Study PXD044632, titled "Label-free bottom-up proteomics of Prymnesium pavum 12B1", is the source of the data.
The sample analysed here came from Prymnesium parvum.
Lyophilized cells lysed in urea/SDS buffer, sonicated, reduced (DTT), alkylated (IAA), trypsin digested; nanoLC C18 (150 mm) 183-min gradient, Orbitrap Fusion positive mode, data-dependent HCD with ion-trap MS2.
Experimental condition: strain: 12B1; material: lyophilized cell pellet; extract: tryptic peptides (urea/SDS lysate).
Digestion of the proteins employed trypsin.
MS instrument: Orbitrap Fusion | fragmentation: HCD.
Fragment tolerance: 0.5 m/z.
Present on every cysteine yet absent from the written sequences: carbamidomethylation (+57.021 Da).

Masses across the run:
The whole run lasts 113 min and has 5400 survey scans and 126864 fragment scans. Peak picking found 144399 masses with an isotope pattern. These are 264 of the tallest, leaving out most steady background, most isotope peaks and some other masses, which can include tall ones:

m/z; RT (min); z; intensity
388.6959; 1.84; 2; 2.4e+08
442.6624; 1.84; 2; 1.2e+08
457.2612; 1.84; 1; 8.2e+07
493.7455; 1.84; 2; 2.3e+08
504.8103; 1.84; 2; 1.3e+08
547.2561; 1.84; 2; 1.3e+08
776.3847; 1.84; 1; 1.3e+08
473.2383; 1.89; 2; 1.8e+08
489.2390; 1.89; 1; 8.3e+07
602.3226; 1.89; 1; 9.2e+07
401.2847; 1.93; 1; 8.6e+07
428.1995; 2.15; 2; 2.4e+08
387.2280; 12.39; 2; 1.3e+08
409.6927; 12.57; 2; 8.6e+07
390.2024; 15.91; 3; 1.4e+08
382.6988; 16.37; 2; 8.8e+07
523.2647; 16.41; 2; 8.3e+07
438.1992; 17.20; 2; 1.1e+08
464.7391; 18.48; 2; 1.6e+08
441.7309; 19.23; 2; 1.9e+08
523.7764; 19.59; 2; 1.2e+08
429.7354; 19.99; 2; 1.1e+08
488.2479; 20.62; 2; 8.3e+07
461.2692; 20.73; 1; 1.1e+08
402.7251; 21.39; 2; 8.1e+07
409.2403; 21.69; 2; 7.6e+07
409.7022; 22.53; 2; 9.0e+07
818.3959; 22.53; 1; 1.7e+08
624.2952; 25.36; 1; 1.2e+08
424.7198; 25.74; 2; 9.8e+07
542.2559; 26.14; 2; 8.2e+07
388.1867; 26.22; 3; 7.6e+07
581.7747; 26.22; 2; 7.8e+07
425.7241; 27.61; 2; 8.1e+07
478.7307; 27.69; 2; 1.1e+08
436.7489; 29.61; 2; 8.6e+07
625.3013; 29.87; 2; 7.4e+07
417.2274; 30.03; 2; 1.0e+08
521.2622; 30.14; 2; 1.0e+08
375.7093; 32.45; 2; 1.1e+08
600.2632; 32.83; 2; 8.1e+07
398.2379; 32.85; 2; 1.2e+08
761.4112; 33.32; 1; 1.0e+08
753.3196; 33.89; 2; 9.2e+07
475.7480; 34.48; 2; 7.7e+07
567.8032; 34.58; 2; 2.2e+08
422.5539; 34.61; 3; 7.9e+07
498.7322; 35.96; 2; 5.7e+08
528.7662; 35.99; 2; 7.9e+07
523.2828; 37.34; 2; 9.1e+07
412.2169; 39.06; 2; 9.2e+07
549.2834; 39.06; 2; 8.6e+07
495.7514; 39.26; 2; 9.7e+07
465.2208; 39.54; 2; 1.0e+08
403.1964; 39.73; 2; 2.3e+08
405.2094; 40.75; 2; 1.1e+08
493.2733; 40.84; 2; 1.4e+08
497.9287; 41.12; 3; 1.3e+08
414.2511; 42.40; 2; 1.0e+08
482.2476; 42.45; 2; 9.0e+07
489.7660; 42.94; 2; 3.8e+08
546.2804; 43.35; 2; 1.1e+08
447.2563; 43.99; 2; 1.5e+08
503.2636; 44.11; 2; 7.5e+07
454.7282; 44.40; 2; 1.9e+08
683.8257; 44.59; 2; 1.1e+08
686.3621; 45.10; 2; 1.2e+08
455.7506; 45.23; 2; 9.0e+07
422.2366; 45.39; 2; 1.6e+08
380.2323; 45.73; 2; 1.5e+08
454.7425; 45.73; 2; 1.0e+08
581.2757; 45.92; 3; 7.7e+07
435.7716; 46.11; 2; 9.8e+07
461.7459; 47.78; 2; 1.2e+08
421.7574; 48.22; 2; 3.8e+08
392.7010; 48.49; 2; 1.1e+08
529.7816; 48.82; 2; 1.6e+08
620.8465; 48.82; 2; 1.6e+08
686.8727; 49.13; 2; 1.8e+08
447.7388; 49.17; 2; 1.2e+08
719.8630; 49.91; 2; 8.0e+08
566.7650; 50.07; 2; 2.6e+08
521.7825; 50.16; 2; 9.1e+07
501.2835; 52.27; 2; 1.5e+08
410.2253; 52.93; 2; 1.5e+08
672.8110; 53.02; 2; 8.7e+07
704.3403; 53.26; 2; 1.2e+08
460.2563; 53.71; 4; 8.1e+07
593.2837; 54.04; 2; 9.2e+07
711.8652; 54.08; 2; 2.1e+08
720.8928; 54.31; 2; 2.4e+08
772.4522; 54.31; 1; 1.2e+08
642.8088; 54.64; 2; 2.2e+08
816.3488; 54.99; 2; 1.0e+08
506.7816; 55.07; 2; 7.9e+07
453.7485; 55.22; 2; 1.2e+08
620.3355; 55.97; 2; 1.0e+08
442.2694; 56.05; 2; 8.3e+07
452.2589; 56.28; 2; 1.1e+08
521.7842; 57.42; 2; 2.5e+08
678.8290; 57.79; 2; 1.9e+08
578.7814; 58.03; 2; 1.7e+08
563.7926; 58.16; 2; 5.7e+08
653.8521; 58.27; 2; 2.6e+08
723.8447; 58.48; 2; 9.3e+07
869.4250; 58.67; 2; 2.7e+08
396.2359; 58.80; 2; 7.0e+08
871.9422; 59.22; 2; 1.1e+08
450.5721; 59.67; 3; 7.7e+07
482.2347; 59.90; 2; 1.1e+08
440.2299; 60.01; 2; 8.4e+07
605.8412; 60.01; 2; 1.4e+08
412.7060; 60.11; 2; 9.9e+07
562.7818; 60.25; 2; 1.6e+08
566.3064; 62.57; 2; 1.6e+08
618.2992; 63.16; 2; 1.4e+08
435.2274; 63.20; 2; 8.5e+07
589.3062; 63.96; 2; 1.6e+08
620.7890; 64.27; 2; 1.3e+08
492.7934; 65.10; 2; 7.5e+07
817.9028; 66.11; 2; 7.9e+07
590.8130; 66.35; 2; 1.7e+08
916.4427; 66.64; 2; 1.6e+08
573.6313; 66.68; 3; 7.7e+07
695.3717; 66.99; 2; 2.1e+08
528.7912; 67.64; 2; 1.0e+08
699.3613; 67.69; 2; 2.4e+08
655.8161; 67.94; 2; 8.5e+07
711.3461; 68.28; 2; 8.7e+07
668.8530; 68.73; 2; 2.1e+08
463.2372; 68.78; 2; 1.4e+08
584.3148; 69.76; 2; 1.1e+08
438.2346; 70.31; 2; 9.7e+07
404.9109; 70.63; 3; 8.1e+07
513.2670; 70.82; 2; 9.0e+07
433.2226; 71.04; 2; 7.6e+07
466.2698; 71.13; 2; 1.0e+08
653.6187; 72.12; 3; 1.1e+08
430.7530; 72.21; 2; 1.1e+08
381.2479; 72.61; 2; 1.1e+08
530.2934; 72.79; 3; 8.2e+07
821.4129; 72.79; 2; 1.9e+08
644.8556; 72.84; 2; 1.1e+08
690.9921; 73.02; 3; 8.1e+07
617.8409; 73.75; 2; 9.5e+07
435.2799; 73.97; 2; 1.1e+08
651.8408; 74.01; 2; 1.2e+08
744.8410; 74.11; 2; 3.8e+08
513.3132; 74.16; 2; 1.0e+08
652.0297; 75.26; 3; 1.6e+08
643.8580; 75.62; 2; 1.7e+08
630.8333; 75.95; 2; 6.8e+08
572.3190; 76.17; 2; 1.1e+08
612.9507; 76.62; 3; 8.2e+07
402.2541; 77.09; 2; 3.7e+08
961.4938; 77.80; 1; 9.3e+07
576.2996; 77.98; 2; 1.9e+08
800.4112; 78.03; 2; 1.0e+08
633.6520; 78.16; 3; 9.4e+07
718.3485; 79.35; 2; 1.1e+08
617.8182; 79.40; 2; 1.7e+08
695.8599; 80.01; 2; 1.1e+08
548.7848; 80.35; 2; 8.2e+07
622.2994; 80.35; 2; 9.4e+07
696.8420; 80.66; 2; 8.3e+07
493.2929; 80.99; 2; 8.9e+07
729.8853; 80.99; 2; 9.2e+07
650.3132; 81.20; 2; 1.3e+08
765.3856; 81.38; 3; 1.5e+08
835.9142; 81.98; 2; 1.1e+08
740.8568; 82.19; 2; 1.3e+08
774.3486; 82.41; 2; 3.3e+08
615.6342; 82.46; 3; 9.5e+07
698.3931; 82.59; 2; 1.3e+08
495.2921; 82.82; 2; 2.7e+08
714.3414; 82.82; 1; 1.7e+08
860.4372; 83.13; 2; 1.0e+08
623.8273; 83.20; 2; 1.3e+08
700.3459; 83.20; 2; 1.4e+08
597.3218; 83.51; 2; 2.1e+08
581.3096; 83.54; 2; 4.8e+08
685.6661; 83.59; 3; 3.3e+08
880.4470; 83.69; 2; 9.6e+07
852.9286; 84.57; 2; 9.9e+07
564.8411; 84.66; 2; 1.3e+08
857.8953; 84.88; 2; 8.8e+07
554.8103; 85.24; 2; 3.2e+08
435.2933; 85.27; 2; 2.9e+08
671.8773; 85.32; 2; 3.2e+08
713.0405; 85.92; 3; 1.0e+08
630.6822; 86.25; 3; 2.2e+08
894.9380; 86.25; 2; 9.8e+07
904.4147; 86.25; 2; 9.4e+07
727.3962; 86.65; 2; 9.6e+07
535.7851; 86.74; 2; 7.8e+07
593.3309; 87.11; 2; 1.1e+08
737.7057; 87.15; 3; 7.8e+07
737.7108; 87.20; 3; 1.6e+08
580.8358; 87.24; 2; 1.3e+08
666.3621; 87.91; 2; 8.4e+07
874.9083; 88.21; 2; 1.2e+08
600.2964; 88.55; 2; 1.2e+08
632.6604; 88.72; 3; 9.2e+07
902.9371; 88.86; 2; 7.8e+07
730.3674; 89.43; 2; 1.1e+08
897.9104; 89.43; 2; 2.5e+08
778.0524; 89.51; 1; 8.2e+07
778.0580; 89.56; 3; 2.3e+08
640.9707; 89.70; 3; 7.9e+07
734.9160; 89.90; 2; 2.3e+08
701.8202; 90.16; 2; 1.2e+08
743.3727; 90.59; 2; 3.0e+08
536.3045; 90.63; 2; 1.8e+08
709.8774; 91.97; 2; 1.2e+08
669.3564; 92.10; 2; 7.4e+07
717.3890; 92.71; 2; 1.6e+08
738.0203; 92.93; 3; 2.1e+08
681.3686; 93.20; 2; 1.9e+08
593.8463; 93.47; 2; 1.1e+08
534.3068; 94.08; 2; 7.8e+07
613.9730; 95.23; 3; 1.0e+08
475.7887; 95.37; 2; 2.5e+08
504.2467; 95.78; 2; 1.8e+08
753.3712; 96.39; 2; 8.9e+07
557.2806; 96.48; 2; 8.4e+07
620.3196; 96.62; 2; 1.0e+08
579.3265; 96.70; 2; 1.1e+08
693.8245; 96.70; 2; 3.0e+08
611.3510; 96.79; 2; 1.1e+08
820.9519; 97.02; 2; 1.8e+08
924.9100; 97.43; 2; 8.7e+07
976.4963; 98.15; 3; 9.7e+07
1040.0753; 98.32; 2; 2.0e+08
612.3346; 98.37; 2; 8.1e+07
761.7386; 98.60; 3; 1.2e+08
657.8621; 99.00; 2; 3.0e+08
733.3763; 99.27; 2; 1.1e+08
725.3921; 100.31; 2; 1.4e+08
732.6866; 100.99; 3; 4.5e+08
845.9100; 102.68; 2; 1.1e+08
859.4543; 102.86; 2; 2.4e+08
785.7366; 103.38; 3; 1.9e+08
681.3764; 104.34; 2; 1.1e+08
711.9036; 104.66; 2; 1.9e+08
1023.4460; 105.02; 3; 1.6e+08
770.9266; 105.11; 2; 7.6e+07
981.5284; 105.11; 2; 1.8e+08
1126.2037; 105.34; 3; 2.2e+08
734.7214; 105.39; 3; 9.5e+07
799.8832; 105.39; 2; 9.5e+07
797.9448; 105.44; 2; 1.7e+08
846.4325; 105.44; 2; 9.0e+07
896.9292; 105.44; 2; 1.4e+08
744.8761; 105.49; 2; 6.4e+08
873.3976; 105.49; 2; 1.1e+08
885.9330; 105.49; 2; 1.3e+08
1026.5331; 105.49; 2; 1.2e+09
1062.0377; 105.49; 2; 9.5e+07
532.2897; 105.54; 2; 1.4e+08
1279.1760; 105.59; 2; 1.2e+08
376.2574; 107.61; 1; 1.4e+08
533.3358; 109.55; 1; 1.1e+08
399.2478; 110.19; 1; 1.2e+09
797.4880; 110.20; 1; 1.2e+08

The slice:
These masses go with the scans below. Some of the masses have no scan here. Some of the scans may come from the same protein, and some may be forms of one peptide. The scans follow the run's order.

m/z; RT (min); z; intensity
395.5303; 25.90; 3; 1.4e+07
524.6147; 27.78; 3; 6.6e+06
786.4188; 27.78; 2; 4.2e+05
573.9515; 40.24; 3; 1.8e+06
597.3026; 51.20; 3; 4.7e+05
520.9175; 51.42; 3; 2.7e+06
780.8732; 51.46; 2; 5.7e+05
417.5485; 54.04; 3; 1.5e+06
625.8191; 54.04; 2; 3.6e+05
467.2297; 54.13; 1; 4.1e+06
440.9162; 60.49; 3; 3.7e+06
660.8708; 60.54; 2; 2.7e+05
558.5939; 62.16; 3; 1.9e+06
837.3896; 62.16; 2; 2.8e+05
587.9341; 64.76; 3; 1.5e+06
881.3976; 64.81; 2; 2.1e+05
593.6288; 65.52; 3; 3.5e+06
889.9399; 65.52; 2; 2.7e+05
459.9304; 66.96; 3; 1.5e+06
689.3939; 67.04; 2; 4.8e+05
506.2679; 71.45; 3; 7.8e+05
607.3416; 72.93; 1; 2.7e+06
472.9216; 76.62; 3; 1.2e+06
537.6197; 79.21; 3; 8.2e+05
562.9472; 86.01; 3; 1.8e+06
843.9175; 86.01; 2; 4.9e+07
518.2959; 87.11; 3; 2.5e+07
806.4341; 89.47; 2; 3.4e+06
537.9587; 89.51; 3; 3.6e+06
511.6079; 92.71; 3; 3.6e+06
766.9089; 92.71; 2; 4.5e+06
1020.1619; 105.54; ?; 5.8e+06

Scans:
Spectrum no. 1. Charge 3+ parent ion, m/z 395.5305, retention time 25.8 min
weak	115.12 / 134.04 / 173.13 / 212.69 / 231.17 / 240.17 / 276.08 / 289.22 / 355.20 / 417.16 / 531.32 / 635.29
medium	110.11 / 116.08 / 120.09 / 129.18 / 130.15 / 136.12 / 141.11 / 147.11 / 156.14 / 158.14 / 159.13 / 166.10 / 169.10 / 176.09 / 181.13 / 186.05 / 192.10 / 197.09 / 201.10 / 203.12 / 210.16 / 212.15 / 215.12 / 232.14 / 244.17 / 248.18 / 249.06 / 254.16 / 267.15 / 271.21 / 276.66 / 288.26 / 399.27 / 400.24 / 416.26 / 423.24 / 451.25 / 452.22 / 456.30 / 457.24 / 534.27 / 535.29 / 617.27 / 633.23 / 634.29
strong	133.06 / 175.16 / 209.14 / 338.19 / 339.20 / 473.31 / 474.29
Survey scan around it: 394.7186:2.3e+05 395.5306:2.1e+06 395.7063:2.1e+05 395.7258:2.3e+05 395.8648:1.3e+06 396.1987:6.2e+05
Ion assignments: -
Interpretation: not identified

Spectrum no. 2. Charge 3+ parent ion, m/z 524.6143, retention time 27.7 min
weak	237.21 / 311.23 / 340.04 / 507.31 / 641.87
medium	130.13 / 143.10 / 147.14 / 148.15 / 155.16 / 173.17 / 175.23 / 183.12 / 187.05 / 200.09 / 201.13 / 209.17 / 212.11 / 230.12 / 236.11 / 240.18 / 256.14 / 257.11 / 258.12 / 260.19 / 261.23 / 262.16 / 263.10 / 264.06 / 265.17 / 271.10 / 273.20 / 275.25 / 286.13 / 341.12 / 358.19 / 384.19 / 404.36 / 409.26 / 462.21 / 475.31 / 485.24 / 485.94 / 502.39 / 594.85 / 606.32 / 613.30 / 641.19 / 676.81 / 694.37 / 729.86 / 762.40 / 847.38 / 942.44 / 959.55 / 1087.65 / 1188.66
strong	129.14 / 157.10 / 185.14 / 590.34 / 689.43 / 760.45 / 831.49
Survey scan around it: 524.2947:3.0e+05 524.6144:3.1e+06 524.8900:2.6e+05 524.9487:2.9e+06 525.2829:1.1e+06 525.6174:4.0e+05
Ion assignments: y1-H2O = 129.14, y1 = 147.14, a2 = 157.10, b2 = 185.14, b3 = 256.14, y2 = 275.25, b4 = 384.19, y3 = 404.36, y4 = 475.31, b5 = 485.24, y5 = 590.34, y11++ = 594.85, b6 = 613.30, y6 = 689.43, y13++ = 694.37, y14++ = 729.86, y7 = 760.45, y8 = 831.49, y9 = 959.55, y10 = 1087.65, y11 = 1188.66
Interpretation: LAAQTQQAAVDAEKK (99%)
Protein: Uncharacterized protein (AB1Y20_007492, A0AB34IVK8)

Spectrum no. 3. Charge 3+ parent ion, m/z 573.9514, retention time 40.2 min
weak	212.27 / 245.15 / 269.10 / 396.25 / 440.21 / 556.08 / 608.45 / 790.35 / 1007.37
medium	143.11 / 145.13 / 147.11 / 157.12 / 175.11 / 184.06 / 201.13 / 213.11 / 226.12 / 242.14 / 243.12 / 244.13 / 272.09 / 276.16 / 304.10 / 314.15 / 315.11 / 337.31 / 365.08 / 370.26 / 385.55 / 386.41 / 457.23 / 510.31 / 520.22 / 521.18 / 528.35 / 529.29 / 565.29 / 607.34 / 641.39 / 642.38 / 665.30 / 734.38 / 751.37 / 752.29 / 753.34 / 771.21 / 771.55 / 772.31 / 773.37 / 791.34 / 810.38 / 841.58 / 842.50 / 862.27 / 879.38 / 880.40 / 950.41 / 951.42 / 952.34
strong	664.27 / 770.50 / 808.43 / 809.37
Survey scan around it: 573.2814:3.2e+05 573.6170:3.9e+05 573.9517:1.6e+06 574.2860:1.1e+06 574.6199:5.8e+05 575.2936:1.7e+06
Ion assignments: y1-H2O = 157.12, y1 = 175.11, y2 or y5++ = 304.10, b4 = 370.26, y9++ or b5-NH3 = 440.21, b5 or b10++ = 457.23, b6-H2O = 510.31, y4 = 520.22, b6 = 528.35, y5 = 607.34, y5 isotope = 608.45, b7 = 641.39, y6 = 664.27, y6 isotope = 665.30, y7 = 751.37, b8 = 770.50, y8-H2O = 790.35, y8-NH3 = 791.34, y8 = 808.43, b9 = 841.58, y9 = 879.38, y10 = 950.41, y10 isotope = 951.42
Interpretation: KAVASALEAAGSGSSEER (99%)
Protein: Uncharacterized protein (AB1Y20_007492, A0AB34IVK8)

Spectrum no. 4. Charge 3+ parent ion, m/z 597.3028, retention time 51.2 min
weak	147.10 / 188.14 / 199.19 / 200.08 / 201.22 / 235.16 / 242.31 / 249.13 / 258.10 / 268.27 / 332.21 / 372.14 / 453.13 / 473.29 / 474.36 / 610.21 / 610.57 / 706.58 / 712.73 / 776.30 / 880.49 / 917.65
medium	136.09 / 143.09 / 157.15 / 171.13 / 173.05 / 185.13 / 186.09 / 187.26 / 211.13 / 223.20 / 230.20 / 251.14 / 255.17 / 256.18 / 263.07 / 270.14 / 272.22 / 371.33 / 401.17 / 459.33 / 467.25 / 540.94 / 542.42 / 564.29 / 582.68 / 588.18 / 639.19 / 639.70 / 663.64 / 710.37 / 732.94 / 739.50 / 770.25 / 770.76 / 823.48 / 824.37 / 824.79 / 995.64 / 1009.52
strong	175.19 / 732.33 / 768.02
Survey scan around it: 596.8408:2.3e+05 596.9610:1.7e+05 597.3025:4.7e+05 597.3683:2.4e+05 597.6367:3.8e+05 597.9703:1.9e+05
Ion assignments: b2 = 143.09, y1-H2O = 157.15, y1 = 175.19, b3 = 256.18, y3 = 459.33, y10++ = 582.68, y4 = 588.18, y11++ = 639.70, y13++ = 732.33, y14++ = 768.02, y6 = 776.30, y15++ = 824.37
Interpretation: AALAGELTAESTSEQRR (98%)
Protein: Parahox neighbor (AB1Y20_014783, A0AB34IBV9)

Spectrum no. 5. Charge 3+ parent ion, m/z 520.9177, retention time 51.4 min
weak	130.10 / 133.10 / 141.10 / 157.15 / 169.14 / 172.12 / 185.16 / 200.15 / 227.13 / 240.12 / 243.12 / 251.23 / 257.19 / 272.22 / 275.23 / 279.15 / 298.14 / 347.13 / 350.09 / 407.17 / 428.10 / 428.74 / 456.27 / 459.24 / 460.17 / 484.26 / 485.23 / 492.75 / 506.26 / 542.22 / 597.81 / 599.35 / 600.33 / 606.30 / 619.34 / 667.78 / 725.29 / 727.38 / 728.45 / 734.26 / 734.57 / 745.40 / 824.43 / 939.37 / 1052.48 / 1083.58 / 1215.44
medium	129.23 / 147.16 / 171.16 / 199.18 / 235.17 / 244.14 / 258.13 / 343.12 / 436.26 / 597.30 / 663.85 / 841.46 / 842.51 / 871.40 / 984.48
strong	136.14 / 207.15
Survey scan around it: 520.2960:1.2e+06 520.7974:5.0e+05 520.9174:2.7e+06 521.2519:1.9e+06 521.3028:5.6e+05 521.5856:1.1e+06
Ion assignments: y1-H2O or y2-H2O++ = 129.23, imm Y = 136.14, y1 = 147.16, a2 = 207.15, b2 = 235.17, y2-H2O = 257.19, y2-NH3 = 258.13, y2 = 275.23, b3 = 350.09, y7++ = 436.26, y4 = 459.24, y8++ = 492.75, y9++ = 542.22, y10-H2O++ = 597.30, y10++ = 606.30, y5 = 619.34, y11++ = 663.85, y12++ = 745.40, y7 = 871.40, y8 = 984.48, y9 = 1083.58
Interpretation: AYDQVIHDCAIQK (99%)
Protein: 1-deoxy-D-xylulose-5-phosphate synthase (AB1Y20_016559, A0AB34ID38)

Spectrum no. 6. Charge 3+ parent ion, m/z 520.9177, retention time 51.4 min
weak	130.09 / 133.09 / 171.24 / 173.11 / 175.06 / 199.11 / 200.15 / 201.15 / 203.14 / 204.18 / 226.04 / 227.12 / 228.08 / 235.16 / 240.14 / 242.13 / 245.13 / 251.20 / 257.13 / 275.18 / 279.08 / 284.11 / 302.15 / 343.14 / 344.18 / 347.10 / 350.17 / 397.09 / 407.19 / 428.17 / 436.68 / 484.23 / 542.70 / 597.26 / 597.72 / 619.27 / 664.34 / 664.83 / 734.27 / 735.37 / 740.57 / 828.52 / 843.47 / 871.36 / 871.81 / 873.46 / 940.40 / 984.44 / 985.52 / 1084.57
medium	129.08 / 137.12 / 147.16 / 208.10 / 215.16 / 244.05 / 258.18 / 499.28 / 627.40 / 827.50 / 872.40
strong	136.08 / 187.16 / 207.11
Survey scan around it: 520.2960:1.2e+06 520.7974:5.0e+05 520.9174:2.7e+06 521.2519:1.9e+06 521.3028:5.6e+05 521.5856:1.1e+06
Same precursor as scan 5 and at about the same time. Recurring here: scan 5's b2, b3, y1, y2, y5, y7 and y8.
Ion assignments: y1-H2O or y2-H2O++ = 129.08, imm Y = 136.08, y1 = 147.16, a2 = 207.11, b2 = 235.16, y2-H2O = 257.13, y2-NH3 = 258.18, y2 = 275.18, b3 = 350.17, y5 = 619.27, b7 = 827.50, b7 isotope = 828.52, y7 = 871.36, y8 = 984.44
Interpretation: AYDQVIHDCAIQK (99%)
Protein: 1-deoxy-D-xylulose-5-phosphate synthase (AB1Y20_016559, A0AB34ID38)

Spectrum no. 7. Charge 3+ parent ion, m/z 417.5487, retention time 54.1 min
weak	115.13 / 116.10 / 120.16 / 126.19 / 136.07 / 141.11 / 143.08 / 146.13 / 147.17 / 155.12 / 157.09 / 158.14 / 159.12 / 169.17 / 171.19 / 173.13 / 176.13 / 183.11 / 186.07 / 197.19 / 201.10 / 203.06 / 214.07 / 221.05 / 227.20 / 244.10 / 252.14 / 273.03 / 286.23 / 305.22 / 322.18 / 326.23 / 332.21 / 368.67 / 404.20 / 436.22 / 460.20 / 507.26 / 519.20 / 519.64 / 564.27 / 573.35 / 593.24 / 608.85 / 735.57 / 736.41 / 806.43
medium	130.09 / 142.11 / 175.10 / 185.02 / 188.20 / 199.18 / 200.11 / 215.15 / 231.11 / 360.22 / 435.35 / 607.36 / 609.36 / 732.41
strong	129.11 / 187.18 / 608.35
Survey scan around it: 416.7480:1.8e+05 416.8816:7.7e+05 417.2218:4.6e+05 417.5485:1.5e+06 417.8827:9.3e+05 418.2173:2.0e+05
Ion assignments: imm F = 120.16, y1-NH3 = 158.14, y1 = 175.10, a2 = 187.18, b2-H2O = 197.19, b2 = 215.15, y2 = 322.18, y3 = 435.35, y3 isotope = 436.22, y5 = 607.36, y6 = 735.57, y7 = 806.43
Interpretation: TIDDAKGDIFR (99%)
Protein: methylmalonate-semialdehyde dehydrogenase (CoA acylating) (AB1Y20_006034, A0AB34J4L3)

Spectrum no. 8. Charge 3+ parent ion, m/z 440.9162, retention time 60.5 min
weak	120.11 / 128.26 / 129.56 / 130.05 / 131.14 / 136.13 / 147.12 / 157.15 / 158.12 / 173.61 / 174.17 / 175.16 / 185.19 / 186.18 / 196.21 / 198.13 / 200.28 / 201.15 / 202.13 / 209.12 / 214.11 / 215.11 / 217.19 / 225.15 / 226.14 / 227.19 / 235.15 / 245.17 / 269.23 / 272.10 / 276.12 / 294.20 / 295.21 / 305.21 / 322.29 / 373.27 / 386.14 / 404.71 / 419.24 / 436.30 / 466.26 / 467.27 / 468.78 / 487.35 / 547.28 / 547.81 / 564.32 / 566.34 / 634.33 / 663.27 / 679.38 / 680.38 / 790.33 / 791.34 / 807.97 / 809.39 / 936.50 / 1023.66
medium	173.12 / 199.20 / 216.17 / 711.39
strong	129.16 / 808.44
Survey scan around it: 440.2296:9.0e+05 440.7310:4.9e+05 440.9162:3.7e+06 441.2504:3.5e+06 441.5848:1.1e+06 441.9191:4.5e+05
Ion assignments: imm F = 120.11, y1-H2O = 157.15, a2 = 199.20, b2 = 227.19, y6++ = 404.71, y3 = 436.30, y7++ = 468.78, y9++ = 547.81, y4 = 564.32, y5 = 711.39, y6 = 808.44, y6 isotope = 809.39, y7 = 936.50, y8 = 1023.66
Interpretation: LIASKPFQNFR (99%)
Protein: 1-deoxy-D-xylulose-5-phosphate synthase (AB1Y20_016559, A0AB34ID38)

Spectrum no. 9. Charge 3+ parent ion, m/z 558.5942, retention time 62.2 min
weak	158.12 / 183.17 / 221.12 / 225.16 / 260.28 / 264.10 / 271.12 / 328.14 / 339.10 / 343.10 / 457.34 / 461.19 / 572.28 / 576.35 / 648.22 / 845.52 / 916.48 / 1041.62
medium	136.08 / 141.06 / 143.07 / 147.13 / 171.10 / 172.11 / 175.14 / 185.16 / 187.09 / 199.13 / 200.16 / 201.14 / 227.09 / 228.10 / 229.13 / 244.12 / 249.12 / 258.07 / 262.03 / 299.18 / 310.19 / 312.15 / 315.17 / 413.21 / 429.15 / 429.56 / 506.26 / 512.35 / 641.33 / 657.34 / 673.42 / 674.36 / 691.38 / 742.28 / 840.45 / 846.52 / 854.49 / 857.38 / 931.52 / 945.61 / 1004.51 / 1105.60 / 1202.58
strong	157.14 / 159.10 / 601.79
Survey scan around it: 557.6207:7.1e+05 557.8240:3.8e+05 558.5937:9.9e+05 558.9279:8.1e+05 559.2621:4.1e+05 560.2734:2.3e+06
Ion assignments: y1-H2O = 157.14, a2 = 159.10, y1 = 175.14, b2 = 187.09, b3 = 244.12, y2 = 312.15, a4 = 315.17, b4 = 343.10, y3 = 413.21, y7++ = 429.15, y4 = 512.35, y10++ = 601.79, y5 = 641.33, y11-H2O++ = 657.34, y6 = 742.28, y7 = 857.38, y8 = 1004.51, y9 = 1105.60, y10 = 1202.58
Interpretation: DAGVEPTFDTEVTHR (99%)
Protein: Adenylate kinase (AB1Y20_001251, A0AB34KAV7)

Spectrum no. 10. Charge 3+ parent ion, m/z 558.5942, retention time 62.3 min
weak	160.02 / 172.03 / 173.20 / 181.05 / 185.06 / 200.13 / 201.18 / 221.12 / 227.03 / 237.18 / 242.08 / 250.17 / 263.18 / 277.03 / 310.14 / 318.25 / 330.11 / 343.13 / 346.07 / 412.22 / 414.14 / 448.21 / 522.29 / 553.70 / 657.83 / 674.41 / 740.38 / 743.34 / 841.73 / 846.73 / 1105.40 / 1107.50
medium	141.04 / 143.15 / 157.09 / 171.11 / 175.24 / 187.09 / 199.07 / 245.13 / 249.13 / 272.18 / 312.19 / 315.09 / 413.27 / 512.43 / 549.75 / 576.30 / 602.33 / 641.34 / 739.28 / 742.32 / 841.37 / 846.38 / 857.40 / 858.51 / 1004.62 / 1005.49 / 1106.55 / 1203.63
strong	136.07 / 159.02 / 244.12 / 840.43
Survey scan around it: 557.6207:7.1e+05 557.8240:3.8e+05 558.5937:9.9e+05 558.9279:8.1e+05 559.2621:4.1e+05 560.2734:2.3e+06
Same precursor as scan 9 and at about the same time. Recurring here: scan 9's y1, y2, y3, y4, y5, y6, y7 and y8.
Ion assignments: y1-H2O or y2++ = 157.09, a2 = 159.02, y1 = 175.24, b2 = 187.09, b3 = 244.12, y2 = 312.19, b4 = 343.13, y3 = 413.27, y4 = 512.43, y5 = 641.34, y6 = 742.32, y6 isotope = 743.34, y7-NH3 = 840.43, y7-NH3 isotope = 841.37, y7 = 857.40, y8 = 1004.62
Interpretation: DAGVEPTFDTEVTHR (99%)
Protein: Adenylate kinase (AB1Y20_001251, A0AB34KAV7)

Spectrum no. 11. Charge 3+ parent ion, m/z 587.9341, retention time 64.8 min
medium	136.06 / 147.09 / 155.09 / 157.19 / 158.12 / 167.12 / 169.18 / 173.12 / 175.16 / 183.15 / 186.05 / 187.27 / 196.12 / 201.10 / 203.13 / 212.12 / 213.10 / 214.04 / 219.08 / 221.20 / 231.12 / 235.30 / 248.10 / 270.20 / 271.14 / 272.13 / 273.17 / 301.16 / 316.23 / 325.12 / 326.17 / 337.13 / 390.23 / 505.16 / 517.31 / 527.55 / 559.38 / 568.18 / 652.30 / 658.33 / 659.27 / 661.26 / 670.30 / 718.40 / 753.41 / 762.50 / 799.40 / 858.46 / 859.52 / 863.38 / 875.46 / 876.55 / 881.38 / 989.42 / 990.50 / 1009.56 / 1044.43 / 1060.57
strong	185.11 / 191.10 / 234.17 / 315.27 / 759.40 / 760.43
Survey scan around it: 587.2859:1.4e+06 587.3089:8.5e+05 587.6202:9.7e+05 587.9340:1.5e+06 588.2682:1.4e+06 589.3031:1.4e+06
Ion assignments: imm Y = 136.06, y1-H2O = 157.19, y1 = 175.16, a2 = 191.10, b2-H2O = 201.10, b2 = 219.08, y2-H2O = 271.14, y3 = 390.23, y4 or b8++ = 505.16, y5 = 652.30, b6 = 718.40, y6 = 753.41, b7-H2O or y7-H2O = 863.38, b7 or y7 = 881.38, b8 = 1009.56, y8 = 1044.43
Interpretation: AFAQHYYQTFDTNR (99%)
Protein: Nuclear transport factor 2 (AB1Y20_000913, A0AB34K9D5)

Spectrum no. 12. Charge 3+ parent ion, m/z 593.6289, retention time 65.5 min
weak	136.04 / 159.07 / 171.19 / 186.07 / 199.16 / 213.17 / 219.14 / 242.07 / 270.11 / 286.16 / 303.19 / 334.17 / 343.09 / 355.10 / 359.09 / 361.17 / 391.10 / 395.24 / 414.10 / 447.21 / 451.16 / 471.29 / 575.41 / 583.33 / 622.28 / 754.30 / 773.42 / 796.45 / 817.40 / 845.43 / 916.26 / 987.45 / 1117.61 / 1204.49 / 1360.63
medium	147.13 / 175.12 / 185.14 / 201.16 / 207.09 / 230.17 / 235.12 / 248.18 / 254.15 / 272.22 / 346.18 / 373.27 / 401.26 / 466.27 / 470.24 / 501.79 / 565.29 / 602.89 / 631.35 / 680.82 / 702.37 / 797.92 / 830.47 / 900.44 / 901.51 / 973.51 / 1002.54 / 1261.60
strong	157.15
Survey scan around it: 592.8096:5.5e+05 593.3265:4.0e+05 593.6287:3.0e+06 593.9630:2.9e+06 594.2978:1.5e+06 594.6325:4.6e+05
Ion assignments: imm Y = 136.04, a2 or y1-H2O = 157.15, y1 = 175.12, b2 = 185.14, b3-H2O = 254.15, b3 = 272.22, y2-NH3 = 286.16, y2 = 303.19, y10+++ = 373.27, b4-H2O = 401.26, y8++ = 451.16, y3 = 466.27, y9++ = 501.79, y4 = 565.29, b6 = 575.41, y11++ = 602.89, y12-H2O++ = 622.28, y12++ = 631.35, y13++ = 680.82, y5 = 702.37, y14++ = 754.30, y6 = 773.42, y15++ = 797.92, y7 = 830.47, y16-H2O++ = 845.43, y8 = 901.51, y9 = 1002.54, y10 = 1117.61, y11 = 1204.49, y12 = 1261.60, y13 = 1360.63
Interpretation: AISFVGSDTAGAHVYQR (99%)
Protein: methylmalonate-semialdehyde dehydrogenase (CoA acylating) (AB1Y20_006034, A0AB34J4L3)

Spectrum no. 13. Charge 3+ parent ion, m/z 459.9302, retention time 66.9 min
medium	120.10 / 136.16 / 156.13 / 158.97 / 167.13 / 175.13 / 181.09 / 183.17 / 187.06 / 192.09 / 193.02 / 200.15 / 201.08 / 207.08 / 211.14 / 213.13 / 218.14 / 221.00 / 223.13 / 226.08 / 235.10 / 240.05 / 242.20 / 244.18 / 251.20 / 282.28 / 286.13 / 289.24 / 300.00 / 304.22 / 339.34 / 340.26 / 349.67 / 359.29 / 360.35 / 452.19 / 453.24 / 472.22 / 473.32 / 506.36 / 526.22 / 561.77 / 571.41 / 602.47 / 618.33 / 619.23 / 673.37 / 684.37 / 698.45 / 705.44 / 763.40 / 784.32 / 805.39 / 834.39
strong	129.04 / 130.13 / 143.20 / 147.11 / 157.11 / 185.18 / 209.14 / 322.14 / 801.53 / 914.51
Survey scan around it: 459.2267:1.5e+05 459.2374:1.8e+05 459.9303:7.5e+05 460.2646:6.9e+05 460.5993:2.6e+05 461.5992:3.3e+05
Ion assignments: b2 = 143.20, y1 = 147.11, y2-H2O = 200.15, y2 = 218.14, y3 = 289.24, y4 = 360.35, y5 = 473.32, y10++ = 526.22, y11++ = 561.77, y6 = 602.47, y12++ = 618.33, y7 = 673.37, b7 = 705.44, y8 = 801.53, y9 = 914.51
Interpretation: AAIAHLQAELAAAK (99%)
Protein: Uncharacterized protein (AB1Y20_007492, A0AB34IVK8)

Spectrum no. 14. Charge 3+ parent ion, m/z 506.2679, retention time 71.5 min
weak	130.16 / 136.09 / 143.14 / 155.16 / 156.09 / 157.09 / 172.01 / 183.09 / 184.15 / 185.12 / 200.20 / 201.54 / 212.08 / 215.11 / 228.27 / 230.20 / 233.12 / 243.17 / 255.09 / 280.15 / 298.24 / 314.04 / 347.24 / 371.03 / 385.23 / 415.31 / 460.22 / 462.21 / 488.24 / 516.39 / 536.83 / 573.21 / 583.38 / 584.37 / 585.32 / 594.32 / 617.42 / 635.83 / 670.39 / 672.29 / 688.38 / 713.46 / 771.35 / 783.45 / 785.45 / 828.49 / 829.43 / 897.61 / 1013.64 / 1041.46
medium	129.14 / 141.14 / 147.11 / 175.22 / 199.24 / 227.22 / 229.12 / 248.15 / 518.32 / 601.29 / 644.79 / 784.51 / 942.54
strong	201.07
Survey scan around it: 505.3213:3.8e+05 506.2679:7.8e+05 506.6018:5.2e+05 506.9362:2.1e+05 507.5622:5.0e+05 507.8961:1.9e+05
Ion assignments: y1-H2O = 129.14, y1 = 147.11, a2 = 201.07, b2 = 229.12, y2 = 248.15, y3 = 347.24, b7++ = 415.31, y5 = 518.32, y10++ = 536.83, b5-H2O = 583.38, y11++ = 594.32, b5 = 601.29, y6 = 617.42, y12++ = 644.79, y7-H2O = 670.39, y7 = 688.38
Interpretation: DITDRLDAVGNVTK (99%)
Protein: H(+)-exporting diphosphatase (AB1Y20_021590, A0AB34JM15)

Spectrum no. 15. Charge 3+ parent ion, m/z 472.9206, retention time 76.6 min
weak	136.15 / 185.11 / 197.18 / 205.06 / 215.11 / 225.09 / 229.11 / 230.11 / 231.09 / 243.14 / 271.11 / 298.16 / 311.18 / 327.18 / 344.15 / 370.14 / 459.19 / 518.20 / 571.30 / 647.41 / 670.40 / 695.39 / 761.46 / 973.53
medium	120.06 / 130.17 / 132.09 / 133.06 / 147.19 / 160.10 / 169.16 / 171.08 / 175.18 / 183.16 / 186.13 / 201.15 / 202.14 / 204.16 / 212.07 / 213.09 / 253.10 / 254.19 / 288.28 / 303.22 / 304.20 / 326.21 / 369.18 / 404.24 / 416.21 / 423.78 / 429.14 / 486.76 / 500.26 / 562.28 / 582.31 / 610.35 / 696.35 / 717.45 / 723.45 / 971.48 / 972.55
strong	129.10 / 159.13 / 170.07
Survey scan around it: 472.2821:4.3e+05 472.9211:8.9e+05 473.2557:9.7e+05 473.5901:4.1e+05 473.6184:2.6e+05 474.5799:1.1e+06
Ion assignments: y1-H2O = 129.10, y1 = 147.19, imm W = 159.13, y2-H2O = 186.13, y2 = 204.16, y3 = 303.22, y4 = 416.21, y9++ = 486.76, y7 = 761.46, y9 = 971.48
Interpretation: WMKPLDTELVGK (99%)
Protein: 1-deoxy-D-xylulose-5-phosphate synthase (AB1Y20_016559, A0AB34ID38)

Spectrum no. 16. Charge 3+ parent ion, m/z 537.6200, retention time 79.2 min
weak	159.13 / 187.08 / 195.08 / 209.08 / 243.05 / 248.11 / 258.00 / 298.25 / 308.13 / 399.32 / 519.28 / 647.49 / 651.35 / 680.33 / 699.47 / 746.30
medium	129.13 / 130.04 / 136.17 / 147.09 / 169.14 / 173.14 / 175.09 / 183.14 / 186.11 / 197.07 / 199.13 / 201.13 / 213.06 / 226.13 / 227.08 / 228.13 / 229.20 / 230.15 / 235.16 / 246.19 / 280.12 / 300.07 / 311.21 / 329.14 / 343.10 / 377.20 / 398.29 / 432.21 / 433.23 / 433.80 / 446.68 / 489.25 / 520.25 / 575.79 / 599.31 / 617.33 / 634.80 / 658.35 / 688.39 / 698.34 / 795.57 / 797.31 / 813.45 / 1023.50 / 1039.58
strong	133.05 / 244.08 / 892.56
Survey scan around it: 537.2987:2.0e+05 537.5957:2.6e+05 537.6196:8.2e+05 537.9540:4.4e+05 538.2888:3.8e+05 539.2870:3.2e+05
Ion assignments: y1-H2O = 129.13, y1 = 147.09, b2-NH3 = 227.08, b2 = 244.08, y2 = 246.19, b3 = 343.10, y7++ = 398.29, y8++ = 446.68, y9++ = 520.25, y11++ = 634.80, y6 = 658.35, y7 = 795.57, y8 = 892.56, y9 = 1039.58
Interpretation: DQVTQFPHAVLEVK (99%)
Protein: SPX domain-containing protein (AB1Y20_005746, A0AB34J0G9)

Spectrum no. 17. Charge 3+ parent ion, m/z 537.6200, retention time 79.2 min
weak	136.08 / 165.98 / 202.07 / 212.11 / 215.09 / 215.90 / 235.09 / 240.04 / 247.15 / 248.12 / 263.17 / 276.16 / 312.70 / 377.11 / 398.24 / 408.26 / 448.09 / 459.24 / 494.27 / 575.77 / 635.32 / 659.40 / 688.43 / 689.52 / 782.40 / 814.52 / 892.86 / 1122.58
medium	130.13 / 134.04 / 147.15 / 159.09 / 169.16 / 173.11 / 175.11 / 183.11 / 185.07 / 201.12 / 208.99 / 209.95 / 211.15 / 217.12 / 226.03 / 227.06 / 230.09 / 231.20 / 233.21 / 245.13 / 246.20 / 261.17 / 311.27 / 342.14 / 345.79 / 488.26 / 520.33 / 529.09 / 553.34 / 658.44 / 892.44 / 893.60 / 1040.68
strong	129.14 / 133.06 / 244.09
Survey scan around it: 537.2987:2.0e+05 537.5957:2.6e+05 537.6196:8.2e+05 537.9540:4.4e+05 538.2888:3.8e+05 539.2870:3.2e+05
Same precursor as scan 16 and at about the same time. Shared peaks include that scan's b2, y1, y2, y6, y7++, y8 and y9++.
Ion assignments: y1-H2O = 129.14, y1 = 147.15, a2 = 215.90, b2-H2O = 226.03, b2-NH3 = 227.06, b2 = 244.09, y2 = 246.20, y7++ = 398.24, y4 = 488.26, y9++ = 520.33, b10-H2O++ = 553.34, y11++ = 635.32, y6 = 658.44, y8 = 892.44
Interpretation: DQVTQFPHAVLEVK (99%)
Protein: SPX domain-containing protein (AB1Y20_005746, A0AB34J0G9)

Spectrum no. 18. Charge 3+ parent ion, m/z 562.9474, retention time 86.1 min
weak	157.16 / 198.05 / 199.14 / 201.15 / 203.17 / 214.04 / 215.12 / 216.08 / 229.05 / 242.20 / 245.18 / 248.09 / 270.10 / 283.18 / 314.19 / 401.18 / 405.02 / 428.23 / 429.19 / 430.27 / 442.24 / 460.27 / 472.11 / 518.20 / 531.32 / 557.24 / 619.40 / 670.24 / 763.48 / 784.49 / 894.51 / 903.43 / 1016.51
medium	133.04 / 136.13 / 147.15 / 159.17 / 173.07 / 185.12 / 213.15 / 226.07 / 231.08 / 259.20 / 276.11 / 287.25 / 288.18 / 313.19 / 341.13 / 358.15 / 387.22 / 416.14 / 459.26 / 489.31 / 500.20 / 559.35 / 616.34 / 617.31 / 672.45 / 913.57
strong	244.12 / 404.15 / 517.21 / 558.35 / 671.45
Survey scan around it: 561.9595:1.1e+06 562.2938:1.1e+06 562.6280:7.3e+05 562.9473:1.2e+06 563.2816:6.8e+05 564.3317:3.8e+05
Ion assignments: y1 = 147.15, y2 = 244.12, a2 = 248.09, b4++ = 259.20, b2 = 276.11, y3 = 358.15, b3 = 404.15, b3 isotope = 405.02, y4-NH3 = 442.24, y4 = 459.26, y4 isotope = 460.27, b4 = 517.21, b4 isotope = 518.20, y5 = 558.35, y5 isotope = 559.35, b5 = 616.34, b5 isotope = 617.31, y6 = 671.45, y6 isotope = 672.45, y7 = 784.49, b8 = 903.43, b9 = 1016.51
Interpretation: DCQIVGDDLLVTNPK (99%)
Protein: phosphopyruvate hydratase (AB1Y20_011702, A0AB34IJ96)

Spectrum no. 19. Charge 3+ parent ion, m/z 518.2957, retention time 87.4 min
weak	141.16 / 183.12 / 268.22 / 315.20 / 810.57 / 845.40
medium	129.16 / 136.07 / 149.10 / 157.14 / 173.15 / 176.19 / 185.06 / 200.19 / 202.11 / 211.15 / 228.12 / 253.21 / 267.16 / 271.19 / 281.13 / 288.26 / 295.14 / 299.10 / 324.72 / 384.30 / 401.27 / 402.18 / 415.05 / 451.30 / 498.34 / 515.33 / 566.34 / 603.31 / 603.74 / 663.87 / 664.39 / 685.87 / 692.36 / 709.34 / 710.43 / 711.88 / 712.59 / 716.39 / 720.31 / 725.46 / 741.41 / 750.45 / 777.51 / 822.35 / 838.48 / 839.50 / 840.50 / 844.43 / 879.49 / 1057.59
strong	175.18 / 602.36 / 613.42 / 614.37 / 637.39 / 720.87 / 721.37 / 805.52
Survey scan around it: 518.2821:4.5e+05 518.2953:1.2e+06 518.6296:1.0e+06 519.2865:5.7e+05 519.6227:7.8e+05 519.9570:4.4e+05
Ion assignments: a1 = 129.16, y1-H2O = 157.14, y1 = 175.18, a2 = 200.19, b2-NH3 = 211.15, b2 = 228.12, y9+++ = 281.13, y12++ = 566.34, y7 = 613.42, y14++ = 663.87
Interpretation: RAPPPPPRAAAAGAPR (60%); or other (40%)
Protein: Protein-tyrosine sulfotransferase (AB1Y20_016606, A0AB34ID39), if the peptide is right

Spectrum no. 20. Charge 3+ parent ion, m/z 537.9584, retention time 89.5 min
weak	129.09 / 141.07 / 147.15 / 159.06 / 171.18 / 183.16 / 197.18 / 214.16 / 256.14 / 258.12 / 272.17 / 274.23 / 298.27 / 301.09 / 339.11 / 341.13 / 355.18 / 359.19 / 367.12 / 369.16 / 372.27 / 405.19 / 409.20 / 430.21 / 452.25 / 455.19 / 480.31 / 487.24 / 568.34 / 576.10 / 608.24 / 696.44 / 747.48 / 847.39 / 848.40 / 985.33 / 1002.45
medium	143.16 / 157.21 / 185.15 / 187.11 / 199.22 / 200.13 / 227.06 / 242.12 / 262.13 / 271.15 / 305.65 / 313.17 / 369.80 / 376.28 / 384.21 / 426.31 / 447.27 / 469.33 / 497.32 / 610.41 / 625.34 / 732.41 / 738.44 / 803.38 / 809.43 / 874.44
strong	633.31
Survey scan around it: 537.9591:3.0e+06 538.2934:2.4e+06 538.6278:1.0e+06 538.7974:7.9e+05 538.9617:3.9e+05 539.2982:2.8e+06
Ion assignments: y1-H2O = 129.09, y1 = 147.15, a2 = 157.21, b2 = 185.15, b3 = 256.14, y2 = 262.13, y3-NH3 = 359.19, b7++ = 369.80, y3 = 376.28, b4 = 384.21, b8++ = 405.19, y4-NH3 = 430.21, y4 = 447.27, a5 = 469.33, b5-NH3 = 480.31, b5 = 497.32, b6 = 610.41, y6 = 633.31, y7 = 732.41, b7 = 738.44, y8 = 803.38, b8 = 809.43, y9 = 874.44, y10 = 1002.45
Interpretation: LAAQILQAAVGEANDK (99%)
Protein: Uncharacterized protein (AB1Y20_007492, A0AB34IVK8)

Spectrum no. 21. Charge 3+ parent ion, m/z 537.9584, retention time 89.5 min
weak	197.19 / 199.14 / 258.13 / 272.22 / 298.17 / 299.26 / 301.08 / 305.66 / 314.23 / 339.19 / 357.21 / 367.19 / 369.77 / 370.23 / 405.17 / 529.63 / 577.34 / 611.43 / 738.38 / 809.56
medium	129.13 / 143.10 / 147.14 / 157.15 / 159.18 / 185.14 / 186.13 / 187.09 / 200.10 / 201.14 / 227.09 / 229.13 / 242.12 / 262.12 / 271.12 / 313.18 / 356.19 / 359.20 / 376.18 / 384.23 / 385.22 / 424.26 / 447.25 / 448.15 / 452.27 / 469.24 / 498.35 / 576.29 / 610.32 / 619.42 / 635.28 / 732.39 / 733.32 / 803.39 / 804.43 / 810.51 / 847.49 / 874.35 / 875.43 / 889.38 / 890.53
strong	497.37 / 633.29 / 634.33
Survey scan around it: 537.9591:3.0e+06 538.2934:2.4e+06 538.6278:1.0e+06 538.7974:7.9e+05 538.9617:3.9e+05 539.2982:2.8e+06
Same precursor as scan 20 and at about the same time. Shared peaks include that scan's y1, y2, y3, y4, y6, y7, y8 and y9.
Ion assignments: y1-H2O = 129.13, y1 = 147.14, a2 = 157.15, b2 = 185.14, y2 = 262.12, b6++ = 305.66, y3-NH3 = 359.20, b7++ = 369.77, y3 = 376.18, b4 = 384.23, b8++ = 405.17, y4 = 447.25, y4 isotope = 448.15, b5 = 497.37, y5 = 576.29, y6 = 633.29, y7 = 732.39, y7 isotope = 733.32, b7 = 738.38, y8 = 803.39, y8 isotope = 804.43, b8 = 809.56, y9 = 874.35
Interpretation: LAAQILQAAVGEANDK (98%)
Protein: Uncharacterized protein (AB1Y20_007492, A0AB34IVK8)

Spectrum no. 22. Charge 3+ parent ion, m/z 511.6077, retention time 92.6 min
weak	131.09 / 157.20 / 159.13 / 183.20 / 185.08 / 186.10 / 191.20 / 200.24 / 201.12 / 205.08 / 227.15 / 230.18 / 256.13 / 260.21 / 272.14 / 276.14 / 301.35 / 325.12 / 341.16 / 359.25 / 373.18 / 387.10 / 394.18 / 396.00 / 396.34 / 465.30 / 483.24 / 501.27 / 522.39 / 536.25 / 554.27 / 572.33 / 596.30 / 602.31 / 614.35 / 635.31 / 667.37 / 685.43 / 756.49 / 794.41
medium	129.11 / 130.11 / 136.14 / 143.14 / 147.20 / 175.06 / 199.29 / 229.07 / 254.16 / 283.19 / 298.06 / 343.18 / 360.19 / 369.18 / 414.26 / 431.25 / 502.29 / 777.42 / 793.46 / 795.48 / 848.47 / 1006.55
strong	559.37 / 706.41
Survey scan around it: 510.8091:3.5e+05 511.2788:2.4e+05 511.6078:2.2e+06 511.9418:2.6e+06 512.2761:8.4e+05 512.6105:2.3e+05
Ion assignments: b2 = 143.14, y1-H2O = 157.20, y1 = 175.06, b3 = 256.13, b4-H2O = 325.12, b4 or b8++ = 343.18, y3 = 360.19, b5-H2O = 396.34, b5 or b10++ = 414.26, y4 = 431.25, y5 = 502.29, y6 = 559.37, b7 = 614.35, b8-H2O = 667.37, b8 = 685.43, y7 = 706.41, b9 = 756.49, y8 = 777.42, y9 = 848.47, y11 = 1006.55
Interpretation: AALSALSAAAFGAAGQR (99%)
Protein: methylmalonate-semialdehyde dehydrogenase (CoA acylating) (AB1Y20_006034, A0AB34J4L3)

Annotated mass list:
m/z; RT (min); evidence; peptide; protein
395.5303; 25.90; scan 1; no label; -
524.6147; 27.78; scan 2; LAAQTQQAAVDAEKK; Uncharacterized protein (A0AB34IVK8)
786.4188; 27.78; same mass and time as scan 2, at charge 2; LAAQTQQAAVDAEKK; Uncharacterized protein (A0AB34IVK8)
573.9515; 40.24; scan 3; KAVASALEAAGSGSSEER; Uncharacterized protein (A0AB34IVK8)
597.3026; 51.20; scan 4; AALAGELTAESTSEQRR; Parahox neighbor (A0AB34IBV9)
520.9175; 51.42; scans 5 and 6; AYDQVIHDCAIQK; 1-deoxy-D-xylulose-5-phosphate synthase (A0AB34ID38)
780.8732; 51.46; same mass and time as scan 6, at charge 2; AYDQVIHDCAIQK; 1-deoxy-D-xylulose-5-phosphate synthase (A0AB34ID38)
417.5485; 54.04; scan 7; TIDDAKGDIFR; methylmalonate-semialdehyde dehydrogenase (CoA acylating) (A0AB34J4L3)
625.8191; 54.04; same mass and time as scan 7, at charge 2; TIDDAKGDIFR; methylmalonate-semialdehyde dehydrogenase (CoA acylating) (A0AB34J4L3)
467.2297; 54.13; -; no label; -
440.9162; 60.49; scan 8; LIASKPFQNFR; 1-deoxy-D-xylulose-5-phosphate synthase (A0AB34ID38)
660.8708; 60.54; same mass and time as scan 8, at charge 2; LIASKPFQNFR; 1-deoxy-D-xylulose-5-phosphate synthase (A0AB34ID38)
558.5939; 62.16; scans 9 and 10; DAGVEPTFDTEVTHR; Adenylate kinase (A0AB34KAV7)
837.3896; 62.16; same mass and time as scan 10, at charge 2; DAGVEPTFDTEVTHR; Adenylate kinase (A0AB34KAV7)
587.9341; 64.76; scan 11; AFAQHYYQTFDTNR; Nuclear transport factor 2 (A0AB34K9D5)
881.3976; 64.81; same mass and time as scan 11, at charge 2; AFAQHYYQTFDTNR; Nuclear transport factor 2 (A0AB34K9D5)
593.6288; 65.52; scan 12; AISFVGSDTAGAHVYQR; methylmalonate-semialdehyde dehydrogenase (CoA acylating) (A0AB34J4L3)
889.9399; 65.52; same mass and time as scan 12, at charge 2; AISFVGSDTAGAHVYQR; methylmalonate-semialdehyde dehydrogenase (CoA acylating) (A0AB34J4L3)
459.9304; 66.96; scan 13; AAIAHLQAELAAAK; Uncharacterized protein (A0AB34IVK8)
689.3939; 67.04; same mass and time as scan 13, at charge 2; AAIAHLQAELAAAK; Uncharacterized protein (A0AB34IVK8)
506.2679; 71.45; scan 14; DITDRLDAVGNVTK; H(+)-exporting diphosphatase (A0AB34JM15)
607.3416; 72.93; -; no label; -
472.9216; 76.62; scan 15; WMKPLDTELVGK; 1-deoxy-D-xylulose-5-phosphate synthase (A0AB34ID38)
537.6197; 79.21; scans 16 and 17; DQVTQFPHAVLEVK; SPX domain-containing protein (A0AB34J0G9)
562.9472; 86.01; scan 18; DCQIVGDDLLVTNPK; phosphopyruvate hydratase (A0AB34IJ96)
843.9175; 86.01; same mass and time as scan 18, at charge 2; DCQIVGDDLLVTNPK; phosphopyruvate hydratase (A0AB34IJ96)
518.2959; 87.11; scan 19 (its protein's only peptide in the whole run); RAPPPPPRAAAAGAPR (uncertain); Protein-tyrosine sulfotransferase (A0AB34ID39), if the peptide is right (rests on one peptide)
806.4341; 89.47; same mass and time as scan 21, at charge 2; LAAQILQAAVGEANDK; Uncharacterized protein (A0AB34IVK8)
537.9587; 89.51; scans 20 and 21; LAAQILQAAVGEANDK; Uncharacterized protein (A0AB34IVK8)
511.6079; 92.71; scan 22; AALSALSAAAFGAAGQR; methylmalonate-semialdehyde dehydrogenase (CoA acylating) (A0AB34J4L3)
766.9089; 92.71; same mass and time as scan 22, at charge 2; AALSALSAAAFGAAGQR; methylmalonate-semialdehyde dehydrogenase (CoA acylating) (A0AB34J4L3)
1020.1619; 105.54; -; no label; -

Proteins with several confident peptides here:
- Scans 2, 3, 13, 20 and 21: 4 peptides of Uncharacterized protein (AB1Y20_007492, A0AB34IVK8). These scans cover residues 309-322, 487-502, 520-537 and 647-661 of its 916 residues.
- Scans 5, 6, 8 and 15: 3 peptides of 1-deoxy-D-xylulose-5-phosphate synthase (AB1Y20_016559, A0AB34ID38). These scans cover residues 269-279, 472-484 and 632-643 of its 738 residues.
- Scans 7, 12 and 22: 3 peptides of methylmalonate-semialdehyde dehydrogenase (CoA acylating) (AB1Y20_006034, A0AB34J4L3). These scans cover residues 129-139, 255-271 and 299-315 of its 532 residues.